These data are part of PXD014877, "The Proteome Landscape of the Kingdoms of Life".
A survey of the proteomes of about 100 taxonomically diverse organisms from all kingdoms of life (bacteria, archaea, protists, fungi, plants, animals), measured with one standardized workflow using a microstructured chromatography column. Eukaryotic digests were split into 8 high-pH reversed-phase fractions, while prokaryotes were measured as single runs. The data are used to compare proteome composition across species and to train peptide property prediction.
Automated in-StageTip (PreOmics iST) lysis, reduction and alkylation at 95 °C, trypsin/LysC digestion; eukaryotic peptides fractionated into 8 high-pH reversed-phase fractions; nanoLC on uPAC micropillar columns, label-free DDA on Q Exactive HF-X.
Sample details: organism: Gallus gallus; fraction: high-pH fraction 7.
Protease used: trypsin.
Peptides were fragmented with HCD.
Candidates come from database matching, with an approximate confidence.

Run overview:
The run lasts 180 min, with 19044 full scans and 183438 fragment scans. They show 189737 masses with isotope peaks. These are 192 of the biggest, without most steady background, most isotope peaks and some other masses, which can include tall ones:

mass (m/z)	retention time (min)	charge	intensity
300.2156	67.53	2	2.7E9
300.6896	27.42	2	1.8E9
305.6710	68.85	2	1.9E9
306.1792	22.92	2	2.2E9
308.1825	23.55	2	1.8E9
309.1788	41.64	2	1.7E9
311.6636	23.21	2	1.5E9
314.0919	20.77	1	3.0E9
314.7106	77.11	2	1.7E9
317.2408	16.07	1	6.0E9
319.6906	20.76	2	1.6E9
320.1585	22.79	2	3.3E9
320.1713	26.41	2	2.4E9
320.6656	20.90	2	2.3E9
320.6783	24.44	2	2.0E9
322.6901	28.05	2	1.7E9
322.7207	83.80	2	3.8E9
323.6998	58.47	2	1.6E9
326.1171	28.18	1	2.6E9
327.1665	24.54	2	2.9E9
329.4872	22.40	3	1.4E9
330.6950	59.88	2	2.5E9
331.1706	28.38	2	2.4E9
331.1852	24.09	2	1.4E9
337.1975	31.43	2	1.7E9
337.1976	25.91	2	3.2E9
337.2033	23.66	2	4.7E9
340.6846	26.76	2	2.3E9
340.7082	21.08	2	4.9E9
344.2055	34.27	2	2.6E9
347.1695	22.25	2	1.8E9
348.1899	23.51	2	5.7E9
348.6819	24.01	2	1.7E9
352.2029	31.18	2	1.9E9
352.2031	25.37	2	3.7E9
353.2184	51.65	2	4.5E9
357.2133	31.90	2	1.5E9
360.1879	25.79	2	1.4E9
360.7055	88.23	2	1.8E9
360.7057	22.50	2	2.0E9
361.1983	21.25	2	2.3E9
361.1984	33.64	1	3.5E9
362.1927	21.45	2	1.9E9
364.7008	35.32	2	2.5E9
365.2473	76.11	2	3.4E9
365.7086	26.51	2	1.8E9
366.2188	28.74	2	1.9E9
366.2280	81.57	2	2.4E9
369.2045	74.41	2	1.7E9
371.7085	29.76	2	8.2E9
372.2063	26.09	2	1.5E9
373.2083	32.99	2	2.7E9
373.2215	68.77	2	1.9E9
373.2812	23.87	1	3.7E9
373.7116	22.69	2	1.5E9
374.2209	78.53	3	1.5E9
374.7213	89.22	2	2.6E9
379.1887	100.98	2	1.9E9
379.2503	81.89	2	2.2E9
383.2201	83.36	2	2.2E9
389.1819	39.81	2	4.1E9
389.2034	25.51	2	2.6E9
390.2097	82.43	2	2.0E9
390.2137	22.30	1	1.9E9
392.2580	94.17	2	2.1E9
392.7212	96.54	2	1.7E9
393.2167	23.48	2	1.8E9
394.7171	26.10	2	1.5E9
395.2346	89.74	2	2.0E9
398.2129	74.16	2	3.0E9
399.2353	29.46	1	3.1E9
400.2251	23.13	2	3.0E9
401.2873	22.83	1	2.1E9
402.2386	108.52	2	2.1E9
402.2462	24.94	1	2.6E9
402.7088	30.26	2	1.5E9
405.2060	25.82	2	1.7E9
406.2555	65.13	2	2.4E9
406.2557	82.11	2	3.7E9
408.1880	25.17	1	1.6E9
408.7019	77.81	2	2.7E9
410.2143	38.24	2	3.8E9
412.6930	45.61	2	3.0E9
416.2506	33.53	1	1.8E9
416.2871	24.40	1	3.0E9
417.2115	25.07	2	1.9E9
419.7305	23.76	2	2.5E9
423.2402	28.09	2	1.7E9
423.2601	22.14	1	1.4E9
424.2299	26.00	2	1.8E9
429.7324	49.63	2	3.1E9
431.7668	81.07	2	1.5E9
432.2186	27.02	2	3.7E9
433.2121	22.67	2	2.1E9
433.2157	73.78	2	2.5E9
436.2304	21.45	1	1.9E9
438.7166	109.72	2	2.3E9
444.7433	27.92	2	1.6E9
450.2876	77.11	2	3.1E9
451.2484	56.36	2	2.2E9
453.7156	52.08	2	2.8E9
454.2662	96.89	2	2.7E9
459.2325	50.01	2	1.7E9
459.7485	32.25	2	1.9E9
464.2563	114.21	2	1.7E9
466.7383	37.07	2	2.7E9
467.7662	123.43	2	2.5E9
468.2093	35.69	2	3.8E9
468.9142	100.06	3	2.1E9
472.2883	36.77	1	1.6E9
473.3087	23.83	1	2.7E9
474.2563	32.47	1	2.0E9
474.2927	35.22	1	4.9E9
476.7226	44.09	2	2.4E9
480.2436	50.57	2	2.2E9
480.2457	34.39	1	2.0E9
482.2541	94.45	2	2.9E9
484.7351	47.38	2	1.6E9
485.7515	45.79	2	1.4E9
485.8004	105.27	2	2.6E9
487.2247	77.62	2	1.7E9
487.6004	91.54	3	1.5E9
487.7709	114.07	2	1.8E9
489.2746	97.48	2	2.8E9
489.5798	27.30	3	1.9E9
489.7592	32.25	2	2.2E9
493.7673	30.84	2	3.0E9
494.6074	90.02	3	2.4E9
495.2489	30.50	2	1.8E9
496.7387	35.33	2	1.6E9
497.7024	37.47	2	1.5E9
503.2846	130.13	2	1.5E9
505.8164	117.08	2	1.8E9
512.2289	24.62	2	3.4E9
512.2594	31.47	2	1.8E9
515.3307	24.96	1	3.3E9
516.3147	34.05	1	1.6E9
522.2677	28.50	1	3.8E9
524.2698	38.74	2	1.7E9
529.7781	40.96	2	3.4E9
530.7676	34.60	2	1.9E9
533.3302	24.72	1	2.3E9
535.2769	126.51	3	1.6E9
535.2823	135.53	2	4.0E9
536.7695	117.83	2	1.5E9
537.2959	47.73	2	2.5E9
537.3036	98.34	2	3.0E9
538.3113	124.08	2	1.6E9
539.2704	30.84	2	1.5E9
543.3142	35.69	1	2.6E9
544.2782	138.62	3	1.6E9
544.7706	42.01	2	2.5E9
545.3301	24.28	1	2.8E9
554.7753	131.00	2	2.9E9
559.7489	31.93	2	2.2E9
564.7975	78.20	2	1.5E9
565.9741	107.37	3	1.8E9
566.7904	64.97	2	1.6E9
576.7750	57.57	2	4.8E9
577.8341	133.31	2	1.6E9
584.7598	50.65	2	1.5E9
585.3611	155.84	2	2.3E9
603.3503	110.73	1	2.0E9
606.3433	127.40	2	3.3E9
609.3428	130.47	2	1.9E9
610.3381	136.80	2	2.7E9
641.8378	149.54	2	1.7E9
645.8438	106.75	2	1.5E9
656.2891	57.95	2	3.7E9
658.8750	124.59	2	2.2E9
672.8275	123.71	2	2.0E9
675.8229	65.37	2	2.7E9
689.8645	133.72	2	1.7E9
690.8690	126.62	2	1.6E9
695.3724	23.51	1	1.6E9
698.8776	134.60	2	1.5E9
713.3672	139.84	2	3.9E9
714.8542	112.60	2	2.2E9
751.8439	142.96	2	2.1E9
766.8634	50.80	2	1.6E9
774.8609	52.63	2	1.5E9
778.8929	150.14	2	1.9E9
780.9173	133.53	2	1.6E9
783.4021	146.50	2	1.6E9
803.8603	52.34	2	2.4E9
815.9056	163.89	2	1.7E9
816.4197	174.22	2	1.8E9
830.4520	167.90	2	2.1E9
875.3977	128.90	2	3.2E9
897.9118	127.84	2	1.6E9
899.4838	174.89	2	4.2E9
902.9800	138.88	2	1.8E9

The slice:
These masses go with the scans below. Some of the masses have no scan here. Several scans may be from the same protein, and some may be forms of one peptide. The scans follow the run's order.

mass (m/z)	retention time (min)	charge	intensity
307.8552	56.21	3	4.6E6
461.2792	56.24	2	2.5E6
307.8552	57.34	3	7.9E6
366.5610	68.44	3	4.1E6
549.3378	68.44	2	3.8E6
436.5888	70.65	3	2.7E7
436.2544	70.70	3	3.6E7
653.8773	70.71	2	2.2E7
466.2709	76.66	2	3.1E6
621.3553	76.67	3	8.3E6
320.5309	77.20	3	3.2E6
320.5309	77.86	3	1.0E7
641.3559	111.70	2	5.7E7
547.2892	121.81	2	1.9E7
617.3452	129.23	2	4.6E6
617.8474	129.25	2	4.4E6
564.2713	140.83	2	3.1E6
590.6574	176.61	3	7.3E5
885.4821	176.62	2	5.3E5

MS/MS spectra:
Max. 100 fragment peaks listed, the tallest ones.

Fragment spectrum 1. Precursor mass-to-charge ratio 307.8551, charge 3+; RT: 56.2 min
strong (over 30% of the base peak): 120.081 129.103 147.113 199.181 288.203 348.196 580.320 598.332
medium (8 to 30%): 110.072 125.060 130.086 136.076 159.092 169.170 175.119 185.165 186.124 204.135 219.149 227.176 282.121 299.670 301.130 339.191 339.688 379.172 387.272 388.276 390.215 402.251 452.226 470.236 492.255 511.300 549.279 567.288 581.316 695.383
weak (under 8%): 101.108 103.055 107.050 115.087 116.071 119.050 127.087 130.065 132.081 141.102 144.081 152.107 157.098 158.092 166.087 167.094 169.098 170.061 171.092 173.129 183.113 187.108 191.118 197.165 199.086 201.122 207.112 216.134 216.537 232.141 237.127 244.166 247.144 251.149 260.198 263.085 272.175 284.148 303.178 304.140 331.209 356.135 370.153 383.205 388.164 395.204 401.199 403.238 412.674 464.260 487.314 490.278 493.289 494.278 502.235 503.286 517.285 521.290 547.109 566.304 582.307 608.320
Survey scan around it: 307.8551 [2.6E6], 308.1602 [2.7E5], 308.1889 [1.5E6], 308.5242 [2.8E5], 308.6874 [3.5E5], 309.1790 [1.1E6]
Fragment ions: 101.108 -> imm K | 110.072 -> imm H | 129.103 -> y(1)-H2O | 130.086 -> y(1)-NH3 | 147.113 -> y(1) | 186.124 -> y(2)-H2O | 187.108 -> y(2)-NH3 | 199.181 -> a(2) | 204.135 -> y(2) | 227.176 -> b(2) | 299.670 -> y(5)++ | 303.178 -> b(5)++ | 339.191 -> y(6)-H2O++ | 348.196 -> y(6)++ | 379.172 -> int. PSH[Carbamidomethyl] | 395.204 -> int. SH[Carbamidomethyl]L | 452.226 -> int. SH[Carbamidomethyl]LG | 492.255 -> int. LPSH[Carbamidomethyl] | 493.289 -> y(4)-H2O | 494.278 -> y(4)-NH3 | 511.300 -> y(4) | 549.279 -> int. PSH[Carbamidomethyl]LG | 580.320 -> y(5)-H2O | 598.332 -> y(5) | 695.383 -> y(6)
Top candidate: LLPSH[Carbamidomethyl]LGK
Confidence: 90%
From: Ribosomal L1 domain-containing protein 1 (RSL1D1, A0A8V0ZD69)

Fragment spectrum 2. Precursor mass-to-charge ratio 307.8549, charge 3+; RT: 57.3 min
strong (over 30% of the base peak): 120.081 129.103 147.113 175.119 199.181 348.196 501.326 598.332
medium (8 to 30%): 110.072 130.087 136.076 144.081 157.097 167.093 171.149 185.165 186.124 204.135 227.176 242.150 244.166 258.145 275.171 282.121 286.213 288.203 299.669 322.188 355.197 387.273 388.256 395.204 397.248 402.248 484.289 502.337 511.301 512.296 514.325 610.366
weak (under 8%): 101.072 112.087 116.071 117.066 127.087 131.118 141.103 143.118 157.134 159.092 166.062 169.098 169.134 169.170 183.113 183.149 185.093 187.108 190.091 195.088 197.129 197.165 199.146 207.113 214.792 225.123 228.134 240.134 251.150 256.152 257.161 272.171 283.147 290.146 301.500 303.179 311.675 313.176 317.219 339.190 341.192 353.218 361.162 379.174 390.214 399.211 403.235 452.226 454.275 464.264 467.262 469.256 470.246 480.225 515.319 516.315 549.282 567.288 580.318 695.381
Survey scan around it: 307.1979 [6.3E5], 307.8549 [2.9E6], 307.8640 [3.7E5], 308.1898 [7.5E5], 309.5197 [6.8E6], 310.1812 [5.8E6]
Same precursor as scan 1. Shared peaks include that scan's b(2), y(1), y(2), y(4), y(5), y(5)++, y(6) and y(6)++.
Fragment ions: 110.072 -> imm H | 129.103 -> y(1)-H2O | 130.087 -> y(1)-NH3 | 147.113 -> y(1) | 186.124 -> y(2)-H2O | 187.108 -> y(2)-NH3 | 199.181 -> a(2) | 204.135 -> y(2) | 227.176 -> b(2) | 256.152 -> y(4)++ | 299.669 -> y(5)++ | 317.219 -> y(3) | 339.190 -> y(6)-H2O++ | 348.196 -> y(6)++ | 361.162 -> int. PSH[Carbamidomethyl]-H2O | 379.174 -> int. PSH[Carbamidomethyl] | 395.204 -> int. SH[Carbamidomethyl]L | 452.226 -> int. SH[Carbamidomethyl]LG | 511.301 -> y(4) | 549.282 -> int. PSH[Carbamidomethyl]LG | 580.318 -> y(5)-H2O | 598.332 -> y(5) | 695.381 -> y(6)
Top candidate: LLPSH[Carbamidomethyl]LGK
Confidence: 90%
From: Ribosomal L1 domain-containing protein 1 (RSL1D1, A0A8V0ZD69)

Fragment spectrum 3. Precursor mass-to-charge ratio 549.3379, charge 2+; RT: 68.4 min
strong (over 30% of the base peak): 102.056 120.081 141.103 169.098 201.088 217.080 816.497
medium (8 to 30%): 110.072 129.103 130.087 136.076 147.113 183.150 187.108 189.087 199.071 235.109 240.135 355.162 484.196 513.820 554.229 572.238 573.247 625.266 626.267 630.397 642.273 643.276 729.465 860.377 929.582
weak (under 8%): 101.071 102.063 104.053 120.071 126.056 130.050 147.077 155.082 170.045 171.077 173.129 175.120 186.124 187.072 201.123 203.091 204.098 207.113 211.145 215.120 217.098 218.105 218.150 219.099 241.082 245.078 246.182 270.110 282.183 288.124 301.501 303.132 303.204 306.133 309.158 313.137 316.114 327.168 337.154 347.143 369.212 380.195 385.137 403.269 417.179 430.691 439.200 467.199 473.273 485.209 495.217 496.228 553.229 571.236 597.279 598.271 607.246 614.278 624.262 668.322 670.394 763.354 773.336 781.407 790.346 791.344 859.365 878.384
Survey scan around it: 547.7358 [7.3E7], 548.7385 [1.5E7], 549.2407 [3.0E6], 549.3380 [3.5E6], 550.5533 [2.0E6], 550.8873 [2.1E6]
Fragment ions: 129.103 -> y(1)-H2O | 130.087 -> y(1)-NH3 | 141.103 -> a(2) | 147.113 -> y(1) | 169.098 -> b(2) | 201.123 -> y(2)-NH3 | 218.150 -> y(2) | 282.183 -> b(3) | 369.212 -> b(4) | 403.269 -> y(3) | 513.820 -> y(9)++ | 630.397 -> y(5) | 729.465 -> y(6) | 816.497 -> y(7) | 929.582 -> y(8)
Top candidate: APLSVNLK[Carbamidomethyl]AK
Confidence: 90%
From: Ribosomal L1 domain-containing protein 1 (RSL1D1, A0A8V0ZD69)

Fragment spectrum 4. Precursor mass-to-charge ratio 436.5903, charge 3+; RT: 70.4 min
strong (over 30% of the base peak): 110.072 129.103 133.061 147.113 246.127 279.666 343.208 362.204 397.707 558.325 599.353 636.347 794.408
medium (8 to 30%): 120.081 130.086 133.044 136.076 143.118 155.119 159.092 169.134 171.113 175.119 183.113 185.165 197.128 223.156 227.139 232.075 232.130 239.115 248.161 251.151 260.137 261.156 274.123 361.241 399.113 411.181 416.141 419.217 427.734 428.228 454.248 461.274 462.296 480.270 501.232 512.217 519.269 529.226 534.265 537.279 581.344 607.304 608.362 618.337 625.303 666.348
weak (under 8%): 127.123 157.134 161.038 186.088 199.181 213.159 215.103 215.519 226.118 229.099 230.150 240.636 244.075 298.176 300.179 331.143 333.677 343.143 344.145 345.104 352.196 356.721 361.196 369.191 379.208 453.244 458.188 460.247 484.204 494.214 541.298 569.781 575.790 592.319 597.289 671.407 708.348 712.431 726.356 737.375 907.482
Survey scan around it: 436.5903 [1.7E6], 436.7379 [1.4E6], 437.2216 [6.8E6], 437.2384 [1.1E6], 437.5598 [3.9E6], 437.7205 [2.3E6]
Fragment ions: 110.072 -> imm H | 129.103 -> y(1)-H2O | 130.086 -> y(1)-NH3 | 147.113 -> y(1) | 223.156 -> a(2) | 251.151 -> b(2) | 260.137 -> b(5)-H2O++ | 261.156 -> y(2) | 279.666 -> y(5)++ | 298.176 -> int. PVT | 361.196 -> b(3)-H2O | 362.204 -> y(3) | 379.208 -> b(3) | 461.274 -> y(4) | 519.269 -> b(5)-H2O | 537.279 -> b(5) | 541.298 -> y(5)-NH3 | 558.325 -> y(5) | 618.337 -> b(6)-H2O | 636.347 -> b(6) | 671.407 -> y(6)
Top candidate: HIQGTVLPVTNK via the M+1 peak
Confidence: 99%
From: Ribosomal L1 domain-containing protein 1 (RSL1D1, A0A8V0ZD69)

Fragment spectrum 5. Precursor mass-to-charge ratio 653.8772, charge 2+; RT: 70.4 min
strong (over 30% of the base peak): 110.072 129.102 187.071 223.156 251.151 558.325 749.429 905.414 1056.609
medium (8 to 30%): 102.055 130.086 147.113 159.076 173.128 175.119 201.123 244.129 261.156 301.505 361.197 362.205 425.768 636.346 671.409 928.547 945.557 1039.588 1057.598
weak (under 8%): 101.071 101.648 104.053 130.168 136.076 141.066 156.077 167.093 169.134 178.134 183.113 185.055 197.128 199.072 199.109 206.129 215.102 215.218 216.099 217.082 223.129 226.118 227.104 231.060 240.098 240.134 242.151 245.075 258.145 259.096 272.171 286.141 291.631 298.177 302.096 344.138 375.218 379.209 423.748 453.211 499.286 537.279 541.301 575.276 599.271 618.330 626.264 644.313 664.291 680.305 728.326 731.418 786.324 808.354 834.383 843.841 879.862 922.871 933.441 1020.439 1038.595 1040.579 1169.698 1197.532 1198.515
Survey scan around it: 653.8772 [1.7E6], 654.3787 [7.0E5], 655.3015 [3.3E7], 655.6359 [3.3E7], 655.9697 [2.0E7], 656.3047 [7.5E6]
Fragment ions: 101.071 -> imm Q | 110.072 -> imm H | 129.102 -> y(1)-H2O | 130.086 -> y(1)-NH3 | 141.066 -> int. GT-H2O | 147.113 -> y(1) | 159.076 -> int. GT | 169.134 -> int. PV-CO | 173.128 -> int. TV-CO | 183.113 -> int. TV-H2O | 197.128 -> int. PV | 201.123 -> int. TV | 216.099 -> int. TN | 223.156 -> a(2) | 240.134 -> int. GTV-H2O | 242.151 -> int. IQ | 244.129 -> y(2)-NH3 | 251.151 -> b(2) | 258.145 -> int. GTV | 261.156 -> y(2) | 298.177 -> int. PVT | 361.197 -> b(3)-H2O | 362.205 -> y(3) | 375.218 -> b(7)++ | 379.209 -> b(3) | 423.748 -> b(8)++ | 537.279 -> b(5) | 541.301 -> y(5)-NH3 | 558.325 -> y(5) | 618.330 -> b(6)-H2O | 636.346 -> b(6) | 671.409 -> y(6) | 731.418 -> b(7)-H2O | 749.429 -> b(7) | 928.547 -> y(9) | 945.557 -> b(9) | 1038.595 -> y(10)-H2O | 1039.588 -> y(10)-NH3 | 1056.609 -> y(10) | 1169.698 -> y(11)
Top candidate: HIQGTVLPVTNK
Confidence: 99%
From: Ribosomal L1 domain-containing protein 1 (RSL1D1, A0A8V0ZD69)

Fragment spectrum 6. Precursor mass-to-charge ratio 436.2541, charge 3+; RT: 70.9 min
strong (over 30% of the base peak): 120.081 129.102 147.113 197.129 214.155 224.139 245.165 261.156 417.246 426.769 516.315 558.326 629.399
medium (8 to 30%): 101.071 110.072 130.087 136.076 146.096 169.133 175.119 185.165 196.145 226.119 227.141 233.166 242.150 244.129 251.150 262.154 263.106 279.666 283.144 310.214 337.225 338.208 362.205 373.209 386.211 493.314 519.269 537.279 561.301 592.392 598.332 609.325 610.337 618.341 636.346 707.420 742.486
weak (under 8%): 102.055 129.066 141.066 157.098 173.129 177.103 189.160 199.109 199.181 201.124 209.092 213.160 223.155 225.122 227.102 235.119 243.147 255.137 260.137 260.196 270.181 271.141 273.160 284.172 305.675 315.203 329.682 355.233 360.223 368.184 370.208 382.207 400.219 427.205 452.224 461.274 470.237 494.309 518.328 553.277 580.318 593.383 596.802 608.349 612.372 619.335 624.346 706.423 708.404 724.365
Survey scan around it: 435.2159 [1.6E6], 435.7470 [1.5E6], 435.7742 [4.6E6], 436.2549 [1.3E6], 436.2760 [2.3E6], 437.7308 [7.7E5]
The same neutral mass as scan 5, in a different charge state and at about the same time. Recurring here: scan 5's b(2), b(5), b(6), y(1), y(2), y(3) and y(5).
Fragment ions: 101.071 -> imm Q | 110.072 -> imm H | 129.102 -> y(1)-H2O | 130.087 -> y(1)-NH3 | 147.113 -> y(1) | 223.155 -> a(2) | 243.147 -> y(2)-H2O | 244.129 -> y(2)-NH3 | 251.150 -> b(2) | 260.137 -> b(5)-H2O++ | 261.156 -> y(2) | 279.666 -> y(5)++ | 310.214 -> int. VLP | 362.205 -> y(3) | 400.219 -> int. IQGT | 461.274 -> y(4) | 519.269 -> b(5)-H2O | 537.279 -> b(5) | 558.326 -> y(5) | 608.349 -> a(6) | 618.341 -> b(6)-H2O | 636.346 -> b(6)
Top candidate: HIQGTVLPVTNK
Confidence: 99%
From: Ribosomal L1 domain-containing protein 1 (RSL1D1, A0A8V0ZD69)

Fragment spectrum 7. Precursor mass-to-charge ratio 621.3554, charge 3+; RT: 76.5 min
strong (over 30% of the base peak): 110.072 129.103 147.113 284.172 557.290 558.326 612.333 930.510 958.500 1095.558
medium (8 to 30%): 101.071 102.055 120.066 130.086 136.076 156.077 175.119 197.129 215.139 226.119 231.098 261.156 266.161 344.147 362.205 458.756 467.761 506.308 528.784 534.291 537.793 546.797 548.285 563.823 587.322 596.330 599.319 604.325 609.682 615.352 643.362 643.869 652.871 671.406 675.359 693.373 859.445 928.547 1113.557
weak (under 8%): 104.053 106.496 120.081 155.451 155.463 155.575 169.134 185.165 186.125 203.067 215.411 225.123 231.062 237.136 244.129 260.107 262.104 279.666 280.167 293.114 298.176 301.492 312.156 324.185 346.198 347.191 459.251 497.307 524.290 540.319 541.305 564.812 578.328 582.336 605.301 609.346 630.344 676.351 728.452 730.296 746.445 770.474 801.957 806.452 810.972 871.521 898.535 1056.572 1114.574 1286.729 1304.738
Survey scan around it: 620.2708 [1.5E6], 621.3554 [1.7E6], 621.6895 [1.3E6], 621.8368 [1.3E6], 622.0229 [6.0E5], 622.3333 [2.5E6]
Compared with scan 6, the neutral mass is about 555.30 Da heavier. Shared peaks include that scan's y(1), y(2), y(3), y(5) and y(5)++. Shifted by that mass: that scan's b(2) to 806.452 (b(6) here).
Fragment ions: 101.071 -> imm Q | 102.055 -> a(1) | 110.072 -> imm H | 129.103 -> y(1)-H2O | 130.086 -> y(1)-NH3 | 147.113 -> y(1) | 169.134 -> int. PV-CO | 197.129 -> int. PV | 215.139 -> a(2) | 225.123 -> b(2)-H2O | 244.129 -> y(2)-NH3 | 261.156 -> y(2) | 279.666 -> y(5)++ | 280.167 -> int. PVT-H2O | 298.176 -> int. PVT | 347.191 -> b(5)++ | 362.205 -> y(3) | 458.756 -> b(7)-H2O++ | 459.251 -> b(7)-NH3++ | 467.761 -> b(7)++ | 537.793 -> b(9)-H2O++ | 540.319 -> y(5)-H2O | 541.305 -> y(5)-NH3 | 546.797 -> b(9)++ | 558.326 -> y(5) | 587.322 -> b(10)-H2O++ | 596.330 -> b(10)++ | 615.352 -> p-H2O+++ | 643.869 -> b(11)-H2O++ | 652.871 -> b(11)++ | 671.406 -> y(6) | 675.359 -> b(5)-H2O | 676.351 -> b(5)-NH3 | 693.373 -> b(5) | 746.445 -> y(13)++ | 770.474 -> y(7) | 801.957 -> y(14)-NH3++ | 806.452 -> b(6) | 871.521 -> y(8) | 928.547 -> y(9) | 1286.729 -> b(11)-H2O | 1304.738 -> b(11)
Top candidate: ELQK[Carbamidomethyl]HIQGTVLPVTNK
Confidence: 50%
Other contenders: ELQKH[Carbamidomethyl]IQGTVLPVTNK - 25%
The fragments leave the site open.
From: Ribosomal L1 domain-containing protein 1 (RSL1D1, A0A8V0ZD69), if the peptide is right

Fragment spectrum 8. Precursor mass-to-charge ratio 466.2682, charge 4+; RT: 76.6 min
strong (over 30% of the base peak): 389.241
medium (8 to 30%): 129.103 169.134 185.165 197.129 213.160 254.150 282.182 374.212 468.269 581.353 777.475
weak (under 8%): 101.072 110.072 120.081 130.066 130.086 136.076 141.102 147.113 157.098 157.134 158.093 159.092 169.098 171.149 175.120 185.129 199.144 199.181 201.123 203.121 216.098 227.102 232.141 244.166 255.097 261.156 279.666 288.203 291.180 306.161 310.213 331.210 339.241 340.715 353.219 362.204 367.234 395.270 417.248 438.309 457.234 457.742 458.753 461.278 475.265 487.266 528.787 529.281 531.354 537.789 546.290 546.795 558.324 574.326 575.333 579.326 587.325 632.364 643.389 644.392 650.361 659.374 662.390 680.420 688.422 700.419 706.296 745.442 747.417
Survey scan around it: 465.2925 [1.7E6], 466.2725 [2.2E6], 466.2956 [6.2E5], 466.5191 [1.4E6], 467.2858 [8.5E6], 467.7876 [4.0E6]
Fragment ions: 101.072 -> imm Q | 110.072 -> imm H | 129.103 -> y(1)-H2O | 130.086 -> y(1)-NH3 | 147.113 -> y(1) | 261.156 -> y(2) | 279.666 -> y(5)++ | 362.204 -> y(3) | 458.753 -> b(7)-H2O++ | 487.266 -> b(8)-H2O++ | 537.789 -> b(9)-H2O++ | 546.795 -> b(9)++ | 558.324 -> y(5) | 587.325 -> b(10)-H2O++
Top candidate: ELQK[Carbamidomethyl]HIQGTVLPVTNK
Confidence: 20%
Other contenders: ELQKH[Carbamidomethyl]IQGTVLPVTNK - 10%; [Carbamidomethyl]-ELQKHIQGTVLPVTNK - 5%
The fragments leave the site open.
From: Ribosomal L1 domain-containing protein 1 (RSL1D1, A0A8V0ZD69), if the peptide is right

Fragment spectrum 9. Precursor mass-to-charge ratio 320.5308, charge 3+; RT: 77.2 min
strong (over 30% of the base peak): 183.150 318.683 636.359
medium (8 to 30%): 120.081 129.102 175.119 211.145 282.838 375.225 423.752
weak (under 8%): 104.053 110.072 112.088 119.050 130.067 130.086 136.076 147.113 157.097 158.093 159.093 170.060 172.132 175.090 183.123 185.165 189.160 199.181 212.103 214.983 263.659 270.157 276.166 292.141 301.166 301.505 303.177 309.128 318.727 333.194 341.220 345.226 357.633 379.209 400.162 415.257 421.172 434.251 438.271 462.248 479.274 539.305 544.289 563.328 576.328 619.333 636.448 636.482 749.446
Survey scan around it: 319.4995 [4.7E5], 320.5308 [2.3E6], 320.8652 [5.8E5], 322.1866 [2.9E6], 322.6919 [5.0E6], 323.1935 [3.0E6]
Fragment ions: 110.072 -> imm H | 112.088 -> imm R-NH3 | 158.093 -> y(1)-NH3 | 175.119 -> y(1) | 183.150 -> a(2) | 211.145 -> b(2) | 270.157 -> y(4)++ | 282.838 -> y(7)+++ | 292.141 -> int. PH[Carbamidomethyl] | 318.683 -> y(5)++ | 345.226 -> y(3) | 375.225 -> y(6)++ | 423.752 -> y(7)++ | 462.248 -> int. LPH[Carbamidomethyl]G | 539.305 -> y(4) | 619.333 -> y(5)-NH3 | 636.359 -> y(5) | 749.446 -> y(6)
Top candidate: IPLPH[Carbamidomethyl]GIR
Confidence: 75%
From: Ribosomal L1 domain-containing protein 1 (RSL1D1, A0A8V0ZD69), if the peptide is right

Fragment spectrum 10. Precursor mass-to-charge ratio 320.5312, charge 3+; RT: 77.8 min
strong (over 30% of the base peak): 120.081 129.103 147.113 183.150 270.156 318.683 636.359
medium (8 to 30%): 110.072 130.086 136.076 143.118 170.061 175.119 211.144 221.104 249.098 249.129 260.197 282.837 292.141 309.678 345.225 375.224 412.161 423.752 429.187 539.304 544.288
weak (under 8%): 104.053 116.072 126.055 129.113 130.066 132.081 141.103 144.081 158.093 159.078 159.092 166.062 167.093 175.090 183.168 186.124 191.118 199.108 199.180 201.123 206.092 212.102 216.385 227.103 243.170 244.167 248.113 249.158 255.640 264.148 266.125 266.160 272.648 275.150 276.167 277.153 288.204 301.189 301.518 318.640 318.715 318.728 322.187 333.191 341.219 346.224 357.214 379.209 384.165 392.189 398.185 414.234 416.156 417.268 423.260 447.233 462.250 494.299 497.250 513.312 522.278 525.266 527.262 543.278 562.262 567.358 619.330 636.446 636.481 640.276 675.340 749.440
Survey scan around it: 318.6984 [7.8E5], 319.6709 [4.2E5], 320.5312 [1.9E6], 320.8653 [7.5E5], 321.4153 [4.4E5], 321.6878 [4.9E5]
Fragment ions: 110.072 -> imm H | 129.113 -> imm R | 158.093 -> y(1)-NH3 | 175.119 -> y(1) | 183.150 -> a(2) | 211.144 -> b(2) | 264.148 -> int. PH[Carbamidomethyl]-CO | 270.156 -> y(4)++ | 282.837 -> y(7)+++ | 288.204 -> y(2) | 292.141 -> int. PH[Carbamidomethyl] | 318.683 -> y(5)++ | 345.225 -> y(3) | 375.224 -> y(6)++ | 423.752 -> y(7)++ | 462.250 -> int. LPH[Carbamidomethyl]G | 522.278 -> y(4)-NH3 | 539.304 -> y(4) | 619.330 -> y(5)-NH3 | 636.359 -> y(5) | 749.440 -> y(6)
Top candidate: IPLPH[Carbamidomethyl]GIR
Confidence: 90%
From: Ribosomal L1 domain-containing protein 1 (RSL1D1, A0A8V0ZD69)

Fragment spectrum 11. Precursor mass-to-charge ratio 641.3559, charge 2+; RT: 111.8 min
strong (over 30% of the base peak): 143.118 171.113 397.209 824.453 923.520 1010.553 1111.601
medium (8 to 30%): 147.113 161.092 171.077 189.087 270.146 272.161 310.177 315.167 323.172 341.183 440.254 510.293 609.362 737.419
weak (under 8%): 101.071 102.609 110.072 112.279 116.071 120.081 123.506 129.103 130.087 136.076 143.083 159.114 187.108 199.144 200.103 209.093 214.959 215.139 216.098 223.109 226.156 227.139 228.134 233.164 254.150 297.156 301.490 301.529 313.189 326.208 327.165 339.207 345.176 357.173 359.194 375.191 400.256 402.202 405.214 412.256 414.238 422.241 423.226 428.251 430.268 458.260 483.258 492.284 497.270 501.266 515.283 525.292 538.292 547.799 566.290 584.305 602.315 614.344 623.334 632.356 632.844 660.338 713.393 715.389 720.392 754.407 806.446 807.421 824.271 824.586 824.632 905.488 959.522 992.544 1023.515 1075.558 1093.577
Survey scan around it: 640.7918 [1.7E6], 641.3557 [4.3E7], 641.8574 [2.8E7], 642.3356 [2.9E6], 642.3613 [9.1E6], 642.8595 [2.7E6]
Fragment ions: 101.071 -> imm Q | 129.103 -> y(1)-H2O | 130.087 -> y(1)-NH3 | 136.076 -> imm Y | 143.118 -> a(2) | 147.113 -> y(1) | 159.114 -> int. SV-CO | 161.092 -> int. TS-CO | 171.077 -> int. TS-H2O | 171.113 -> b(2) | 187.108 -> int. SV | 189.087 -> int. TS | 215.139 -> int. IT | 216.098 -> int. SQ | 228.134 -> int. QV | 254.150 -> b(3)-H2O | 272.161 -> b(3) | 297.156 -> int. VSQ-H2O | 310.177 -> y(2) | 315.167 -> int. VSQ | 341.183 -> b(4)-H2O | 359.194 -> b(4) | 375.191 -> int. TSVS | 397.209 -> y(3) | 402.202 -> int. SVSQ | 414.238 -> int. VSQV | 428.251 -> int. SQVI | 430.268 -> a(5) | 440.254 -> b(5)-H2O | 458.260 -> b(5) | 492.284 -> y(4)-H2O | 497.270 -> y(9)-NH3++ | 510.293 -> y(4) | 609.362 -> y(5) | 632.356 -> p-H2O++ | 632.844 -> p-NH3++ | 720.392 -> y(6)-NH3 | 737.419 -> y(6) | 754.407 -> b(8)-H2O | 806.446 -> y(7)-H2O | 807.421 -> y(7)-NH3 | 824.453 -> y(7) | 923.520 -> y(8) | 992.544 -> y(9)-H2O | 1010.553 -> y(9) | 1111.601 -> y(10)
Top candidate: GITSVSQVISYK
Confidence: 99%
From: Ribosomal L1 domain-containing protein 1 (RSL1D1, A0A8V0ZD69)

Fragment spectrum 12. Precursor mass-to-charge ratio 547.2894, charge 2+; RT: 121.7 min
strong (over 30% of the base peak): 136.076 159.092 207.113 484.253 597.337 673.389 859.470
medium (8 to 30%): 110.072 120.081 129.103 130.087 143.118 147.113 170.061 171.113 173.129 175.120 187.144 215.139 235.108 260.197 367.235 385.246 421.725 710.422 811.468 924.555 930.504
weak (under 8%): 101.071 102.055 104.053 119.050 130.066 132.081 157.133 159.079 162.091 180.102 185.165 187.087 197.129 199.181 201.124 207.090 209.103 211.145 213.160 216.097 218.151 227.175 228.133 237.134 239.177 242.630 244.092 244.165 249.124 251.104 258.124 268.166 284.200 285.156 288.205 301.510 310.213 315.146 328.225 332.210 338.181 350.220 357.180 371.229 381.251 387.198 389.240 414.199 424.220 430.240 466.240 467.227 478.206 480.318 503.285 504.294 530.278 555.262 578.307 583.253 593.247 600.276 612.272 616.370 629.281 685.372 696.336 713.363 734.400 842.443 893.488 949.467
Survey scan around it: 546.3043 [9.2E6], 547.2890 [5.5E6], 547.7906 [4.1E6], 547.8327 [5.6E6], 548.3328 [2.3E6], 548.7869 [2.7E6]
Fragment ions: 102.055 -> imm E | 129.103 -> y(1)-H2O | 130.087 -> y(1)-NH3 | 136.076 -> imm Y | 143.118 -> int. GL-CO | 147.113 -> y(1) | 159.092 -> imm W | 171.113 -> int. GL | 207.113 -> a(2) | 216.097 -> int. NE-CO | 228.133 -> int. LN | 235.108 -> b(2) | 244.092 -> int. NE | 258.124 -> int. AW | 260.197 -> y(2) | 285.156 -> int. GLN | 315.146 -> int. AWG | 357.180 -> int. LNE | 371.229 -> y(3)-H2O | 389.240 -> y(3) | 414.199 -> int. GLNE | 421.725 -> y(7)-NH3++ | 430.240 -> y(7)++ | 478.206 -> b(4) | 503.285 -> y(4) | 616.370 -> y(5) | 673.389 -> y(6) | 842.443 -> y(7)-NH3 | 859.470 -> y(7) | 930.504 -> y(8)
Top candidate: YAWGLNELK
Confidence: 99%
From: alpha-1,2-Mannosidase (MAN1A1, A0A8V0YQN0)

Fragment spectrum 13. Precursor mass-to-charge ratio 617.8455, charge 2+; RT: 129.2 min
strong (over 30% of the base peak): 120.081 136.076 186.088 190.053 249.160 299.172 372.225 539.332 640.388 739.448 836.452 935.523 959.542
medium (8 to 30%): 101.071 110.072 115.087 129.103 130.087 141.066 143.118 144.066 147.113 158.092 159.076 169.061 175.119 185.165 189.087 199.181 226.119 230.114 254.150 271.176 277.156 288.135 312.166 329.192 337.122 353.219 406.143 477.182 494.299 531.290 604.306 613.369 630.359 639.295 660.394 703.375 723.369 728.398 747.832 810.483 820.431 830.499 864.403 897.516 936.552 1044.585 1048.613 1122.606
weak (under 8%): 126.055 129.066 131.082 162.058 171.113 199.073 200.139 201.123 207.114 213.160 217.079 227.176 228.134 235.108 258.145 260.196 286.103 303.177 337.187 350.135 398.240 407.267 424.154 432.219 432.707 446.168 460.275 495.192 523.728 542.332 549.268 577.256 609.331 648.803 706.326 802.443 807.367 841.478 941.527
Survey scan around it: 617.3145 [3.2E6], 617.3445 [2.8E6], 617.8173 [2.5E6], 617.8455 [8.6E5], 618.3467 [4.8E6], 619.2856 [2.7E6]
Fragment ions: 120.081 -> imm F | 129.103 -> y(1)-H2O | 130.087 -> y(1)-NH3 | 147.113 -> y(1) | 158.092 -> a(2) | 169.061 -> b(2)-NH3 | 186.088 -> b(2) | 260.196 -> y(2) | 271.176 -> a(3) | 299.172 -> b(3) | 350.135 -> int. DSF | 398.240 -> b(4) | 407.267 -> y(3) | 494.299 -> y(4) | 609.331 -> y(5) | 723.369 -> y(6) | 836.452 -> y(7) | 935.523 -> y(8) | 1048.613 -> y(9)
Top candidate: ANLVINDSFIK via the M+1 peak
Confidence: 99%
From: F-box DNA helicase 1 (FBH1, F1ND48)

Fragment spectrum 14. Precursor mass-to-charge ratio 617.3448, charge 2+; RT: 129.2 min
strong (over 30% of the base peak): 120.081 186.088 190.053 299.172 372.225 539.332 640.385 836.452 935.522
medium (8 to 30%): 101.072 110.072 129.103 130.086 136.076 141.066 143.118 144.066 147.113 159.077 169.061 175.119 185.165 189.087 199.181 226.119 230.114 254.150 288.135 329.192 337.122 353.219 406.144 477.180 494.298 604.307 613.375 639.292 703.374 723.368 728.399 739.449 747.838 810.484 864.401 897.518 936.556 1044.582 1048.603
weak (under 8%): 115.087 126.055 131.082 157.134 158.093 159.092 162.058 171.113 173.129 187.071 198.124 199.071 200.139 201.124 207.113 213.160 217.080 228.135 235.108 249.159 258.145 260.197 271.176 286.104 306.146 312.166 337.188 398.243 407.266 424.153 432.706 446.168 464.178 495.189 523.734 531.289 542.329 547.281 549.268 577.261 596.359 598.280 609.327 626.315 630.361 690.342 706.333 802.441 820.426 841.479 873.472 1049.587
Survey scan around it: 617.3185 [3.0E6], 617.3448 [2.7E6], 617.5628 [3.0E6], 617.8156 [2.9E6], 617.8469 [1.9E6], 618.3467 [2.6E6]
Fragment ions: 120.081 -> imm F | 129.103 -> y(1)-H2O | 130.086 -> y(1)-NH3 | 147.113 -> y(1) | 158.093 -> a(2) | 169.061 -> b(2)-NH3 | 186.088 -> b(2) | 260.197 -> y(2) | 271.176 -> a(3) | 299.172 -> b(3) | 398.243 -> b(4) | 407.266 -> y(3) | 464.178 -> int. NDSF | 494.298 -> y(4) | 609.327 -> y(5) | 723.368 -> y(6) | 836.452 -> y(7) | 935.522 -> y(8) | 1048.603 -> y(9)
Top candidate: ANLVINDSFIK
Confidence: 99%
From: F-box DNA helicase 1 (FBH1, F1ND48)

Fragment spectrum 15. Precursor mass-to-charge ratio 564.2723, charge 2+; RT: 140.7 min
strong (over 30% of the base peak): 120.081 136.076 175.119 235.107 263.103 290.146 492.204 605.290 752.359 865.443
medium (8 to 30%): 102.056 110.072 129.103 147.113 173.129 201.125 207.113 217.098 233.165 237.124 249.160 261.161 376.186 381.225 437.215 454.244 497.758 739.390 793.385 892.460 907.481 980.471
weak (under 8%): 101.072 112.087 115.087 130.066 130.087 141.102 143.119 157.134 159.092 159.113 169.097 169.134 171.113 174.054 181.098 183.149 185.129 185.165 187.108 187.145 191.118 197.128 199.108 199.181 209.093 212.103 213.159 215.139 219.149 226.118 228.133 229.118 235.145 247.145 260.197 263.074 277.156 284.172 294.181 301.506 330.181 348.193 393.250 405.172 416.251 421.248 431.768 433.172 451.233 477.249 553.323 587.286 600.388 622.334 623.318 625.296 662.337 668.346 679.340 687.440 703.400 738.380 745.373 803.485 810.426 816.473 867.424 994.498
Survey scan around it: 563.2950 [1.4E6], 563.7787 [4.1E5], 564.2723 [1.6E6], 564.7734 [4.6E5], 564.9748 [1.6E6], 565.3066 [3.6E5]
Fragment ions: 112.087 -> imm R-NH3 | 120.081 -> imm F | 173.129 -> int. LS-CO | 175.119 -> y(1) | 201.125 -> int. LS | 229.118 -> int. DL | 233.165 -> int. LF-CO | 235.107 -> a(2) | 261.161 -> int. LF | 263.103 -> b(2) | 290.146 -> y(2) | 348.193 -> a(3) | 376.186 -> b(3) | 405.172 -> y(3) | 492.204 -> y(4) | 605.290 -> y(5) | 752.359 -> y(6) | 865.443 -> y(7) | 980.471 -> y(8)
Top candidate: FDLFLSDDR
Confidence: 99%
From: Ribosomal L1 domain-containing protein 1 (RSL1D1, A0A8V0ZD69)
Likely also present: EPLVFLSPAADIQHR (3+, m/z 564.97): 553.323 -> y(4) | 668.346 -> y(5) | 739.390 -> y(6) | 810.426 -> y(7) | 907.481 -> y(8)

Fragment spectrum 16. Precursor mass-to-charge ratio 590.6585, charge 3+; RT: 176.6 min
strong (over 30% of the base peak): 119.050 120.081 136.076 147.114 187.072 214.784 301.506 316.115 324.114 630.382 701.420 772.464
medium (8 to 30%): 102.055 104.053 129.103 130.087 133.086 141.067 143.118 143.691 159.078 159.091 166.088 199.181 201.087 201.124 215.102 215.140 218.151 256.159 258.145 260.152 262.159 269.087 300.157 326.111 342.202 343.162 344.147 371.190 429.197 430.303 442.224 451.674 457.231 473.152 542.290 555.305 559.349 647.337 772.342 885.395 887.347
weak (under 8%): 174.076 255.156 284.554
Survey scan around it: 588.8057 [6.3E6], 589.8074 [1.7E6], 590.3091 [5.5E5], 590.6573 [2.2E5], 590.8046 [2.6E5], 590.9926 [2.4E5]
Fragment ions: 102.055 -> imm E | 129.103 -> y(1)-H2O | 130.087 -> y(1)-NH3 | 147.114 -> y(1) | 159.078 -> a(2) | 187.072 -> b(2) | 201.124 -> y(2)-NH3 | 218.151 -> y(2) | 300.157 -> int. AEV | 316.115 -> b(3) | 342.202 -> y(7)-H2O++ | 343.162 -> int. AAAE | 344.147 -> int. LDN[Deamidated] | 429.197 -> b(4) | 430.303 -> y(4) | 457.231 -> int. ILDN[Deamidated] | 542.290 -> b(5) | 559.349 -> y(5) | 630.382 -> y(6) | 701.420 -> y(7) | 772.342 -> b(7) | 772.464 -> y(8)
Top candidate: ADEILDN[Deamidated]IIAAAEVIAK
Confidence: 85%
From: Ribosomal L1 domain-containing protein 1 (RSL1D1, A0A8V0ZD69)

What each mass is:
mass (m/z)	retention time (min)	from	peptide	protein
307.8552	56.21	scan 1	LLPSH[Carbamidomethyl]LGK	RSL1D1
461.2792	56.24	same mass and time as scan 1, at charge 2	LLPSH[Carbamidomethyl]LGK	RSL1D1
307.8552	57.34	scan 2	LLPSH[Carbamidomethyl]LGK	RSL1D1
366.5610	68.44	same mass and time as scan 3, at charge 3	APLSVNLK[Carbamidomethyl]AK	RSL1D1
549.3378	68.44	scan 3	APLSVNLK[Carbamidomethyl]AK	RSL1D1
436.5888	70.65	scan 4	HIQGTVLPVTNK via the M+1 peak	RSL1D1
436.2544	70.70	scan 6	HIQGTVLPVTNK	RSL1D1
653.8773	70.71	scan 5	HIQGTVLPVTNK	RSL1D1
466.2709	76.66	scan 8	ELQK[Carbamidomethyl]HIQGTVLPVTNK (only a guess)	RSL1D1, if the peptide is right
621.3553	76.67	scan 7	ELQK[Carbamidomethyl]HIQGTVLPVTNK (uncertain)	RSL1D1, if the peptide is right
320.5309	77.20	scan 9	IPLPH[Carbamidomethyl]GIR (uncertain)	RSL1D1, if the peptide is right
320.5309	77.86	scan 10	IPLPH[Carbamidomethyl]GIR	RSL1D1
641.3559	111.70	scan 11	GITSVSQVISYK	RSL1D1
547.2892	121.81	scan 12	YAWGLNELK	MAN1A1
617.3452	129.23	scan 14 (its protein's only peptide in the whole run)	ANLVINDSFIK	FBH1 (rests on one peptide)
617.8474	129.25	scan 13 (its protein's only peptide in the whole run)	ANLVINDSFIK via the M+1 peak	FBH1 (rests on one peptide)
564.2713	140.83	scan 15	FDLFLSDDR	RSL1D1
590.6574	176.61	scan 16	ADEILDN[Deamidated]IIAAAEVIAK	RSL1D1
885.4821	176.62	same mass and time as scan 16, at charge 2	ADEILDN[Deamidated]IIAAAEVIAK	RSL1D1

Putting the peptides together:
- Scans 1, 2, 3, 4, 5, 6, 10, 11, 15 and 16: 7 peptides of Ribosomal L1 domain-containing protein 1 (RSL1D1, A0A8V0ZD69). These scans cover residues 59-66, 99-110, 129-137, 141-148, 156-165, 174-185 and 200-216 of its 443 residues. Scans 7, 8 and 9 may belong here too.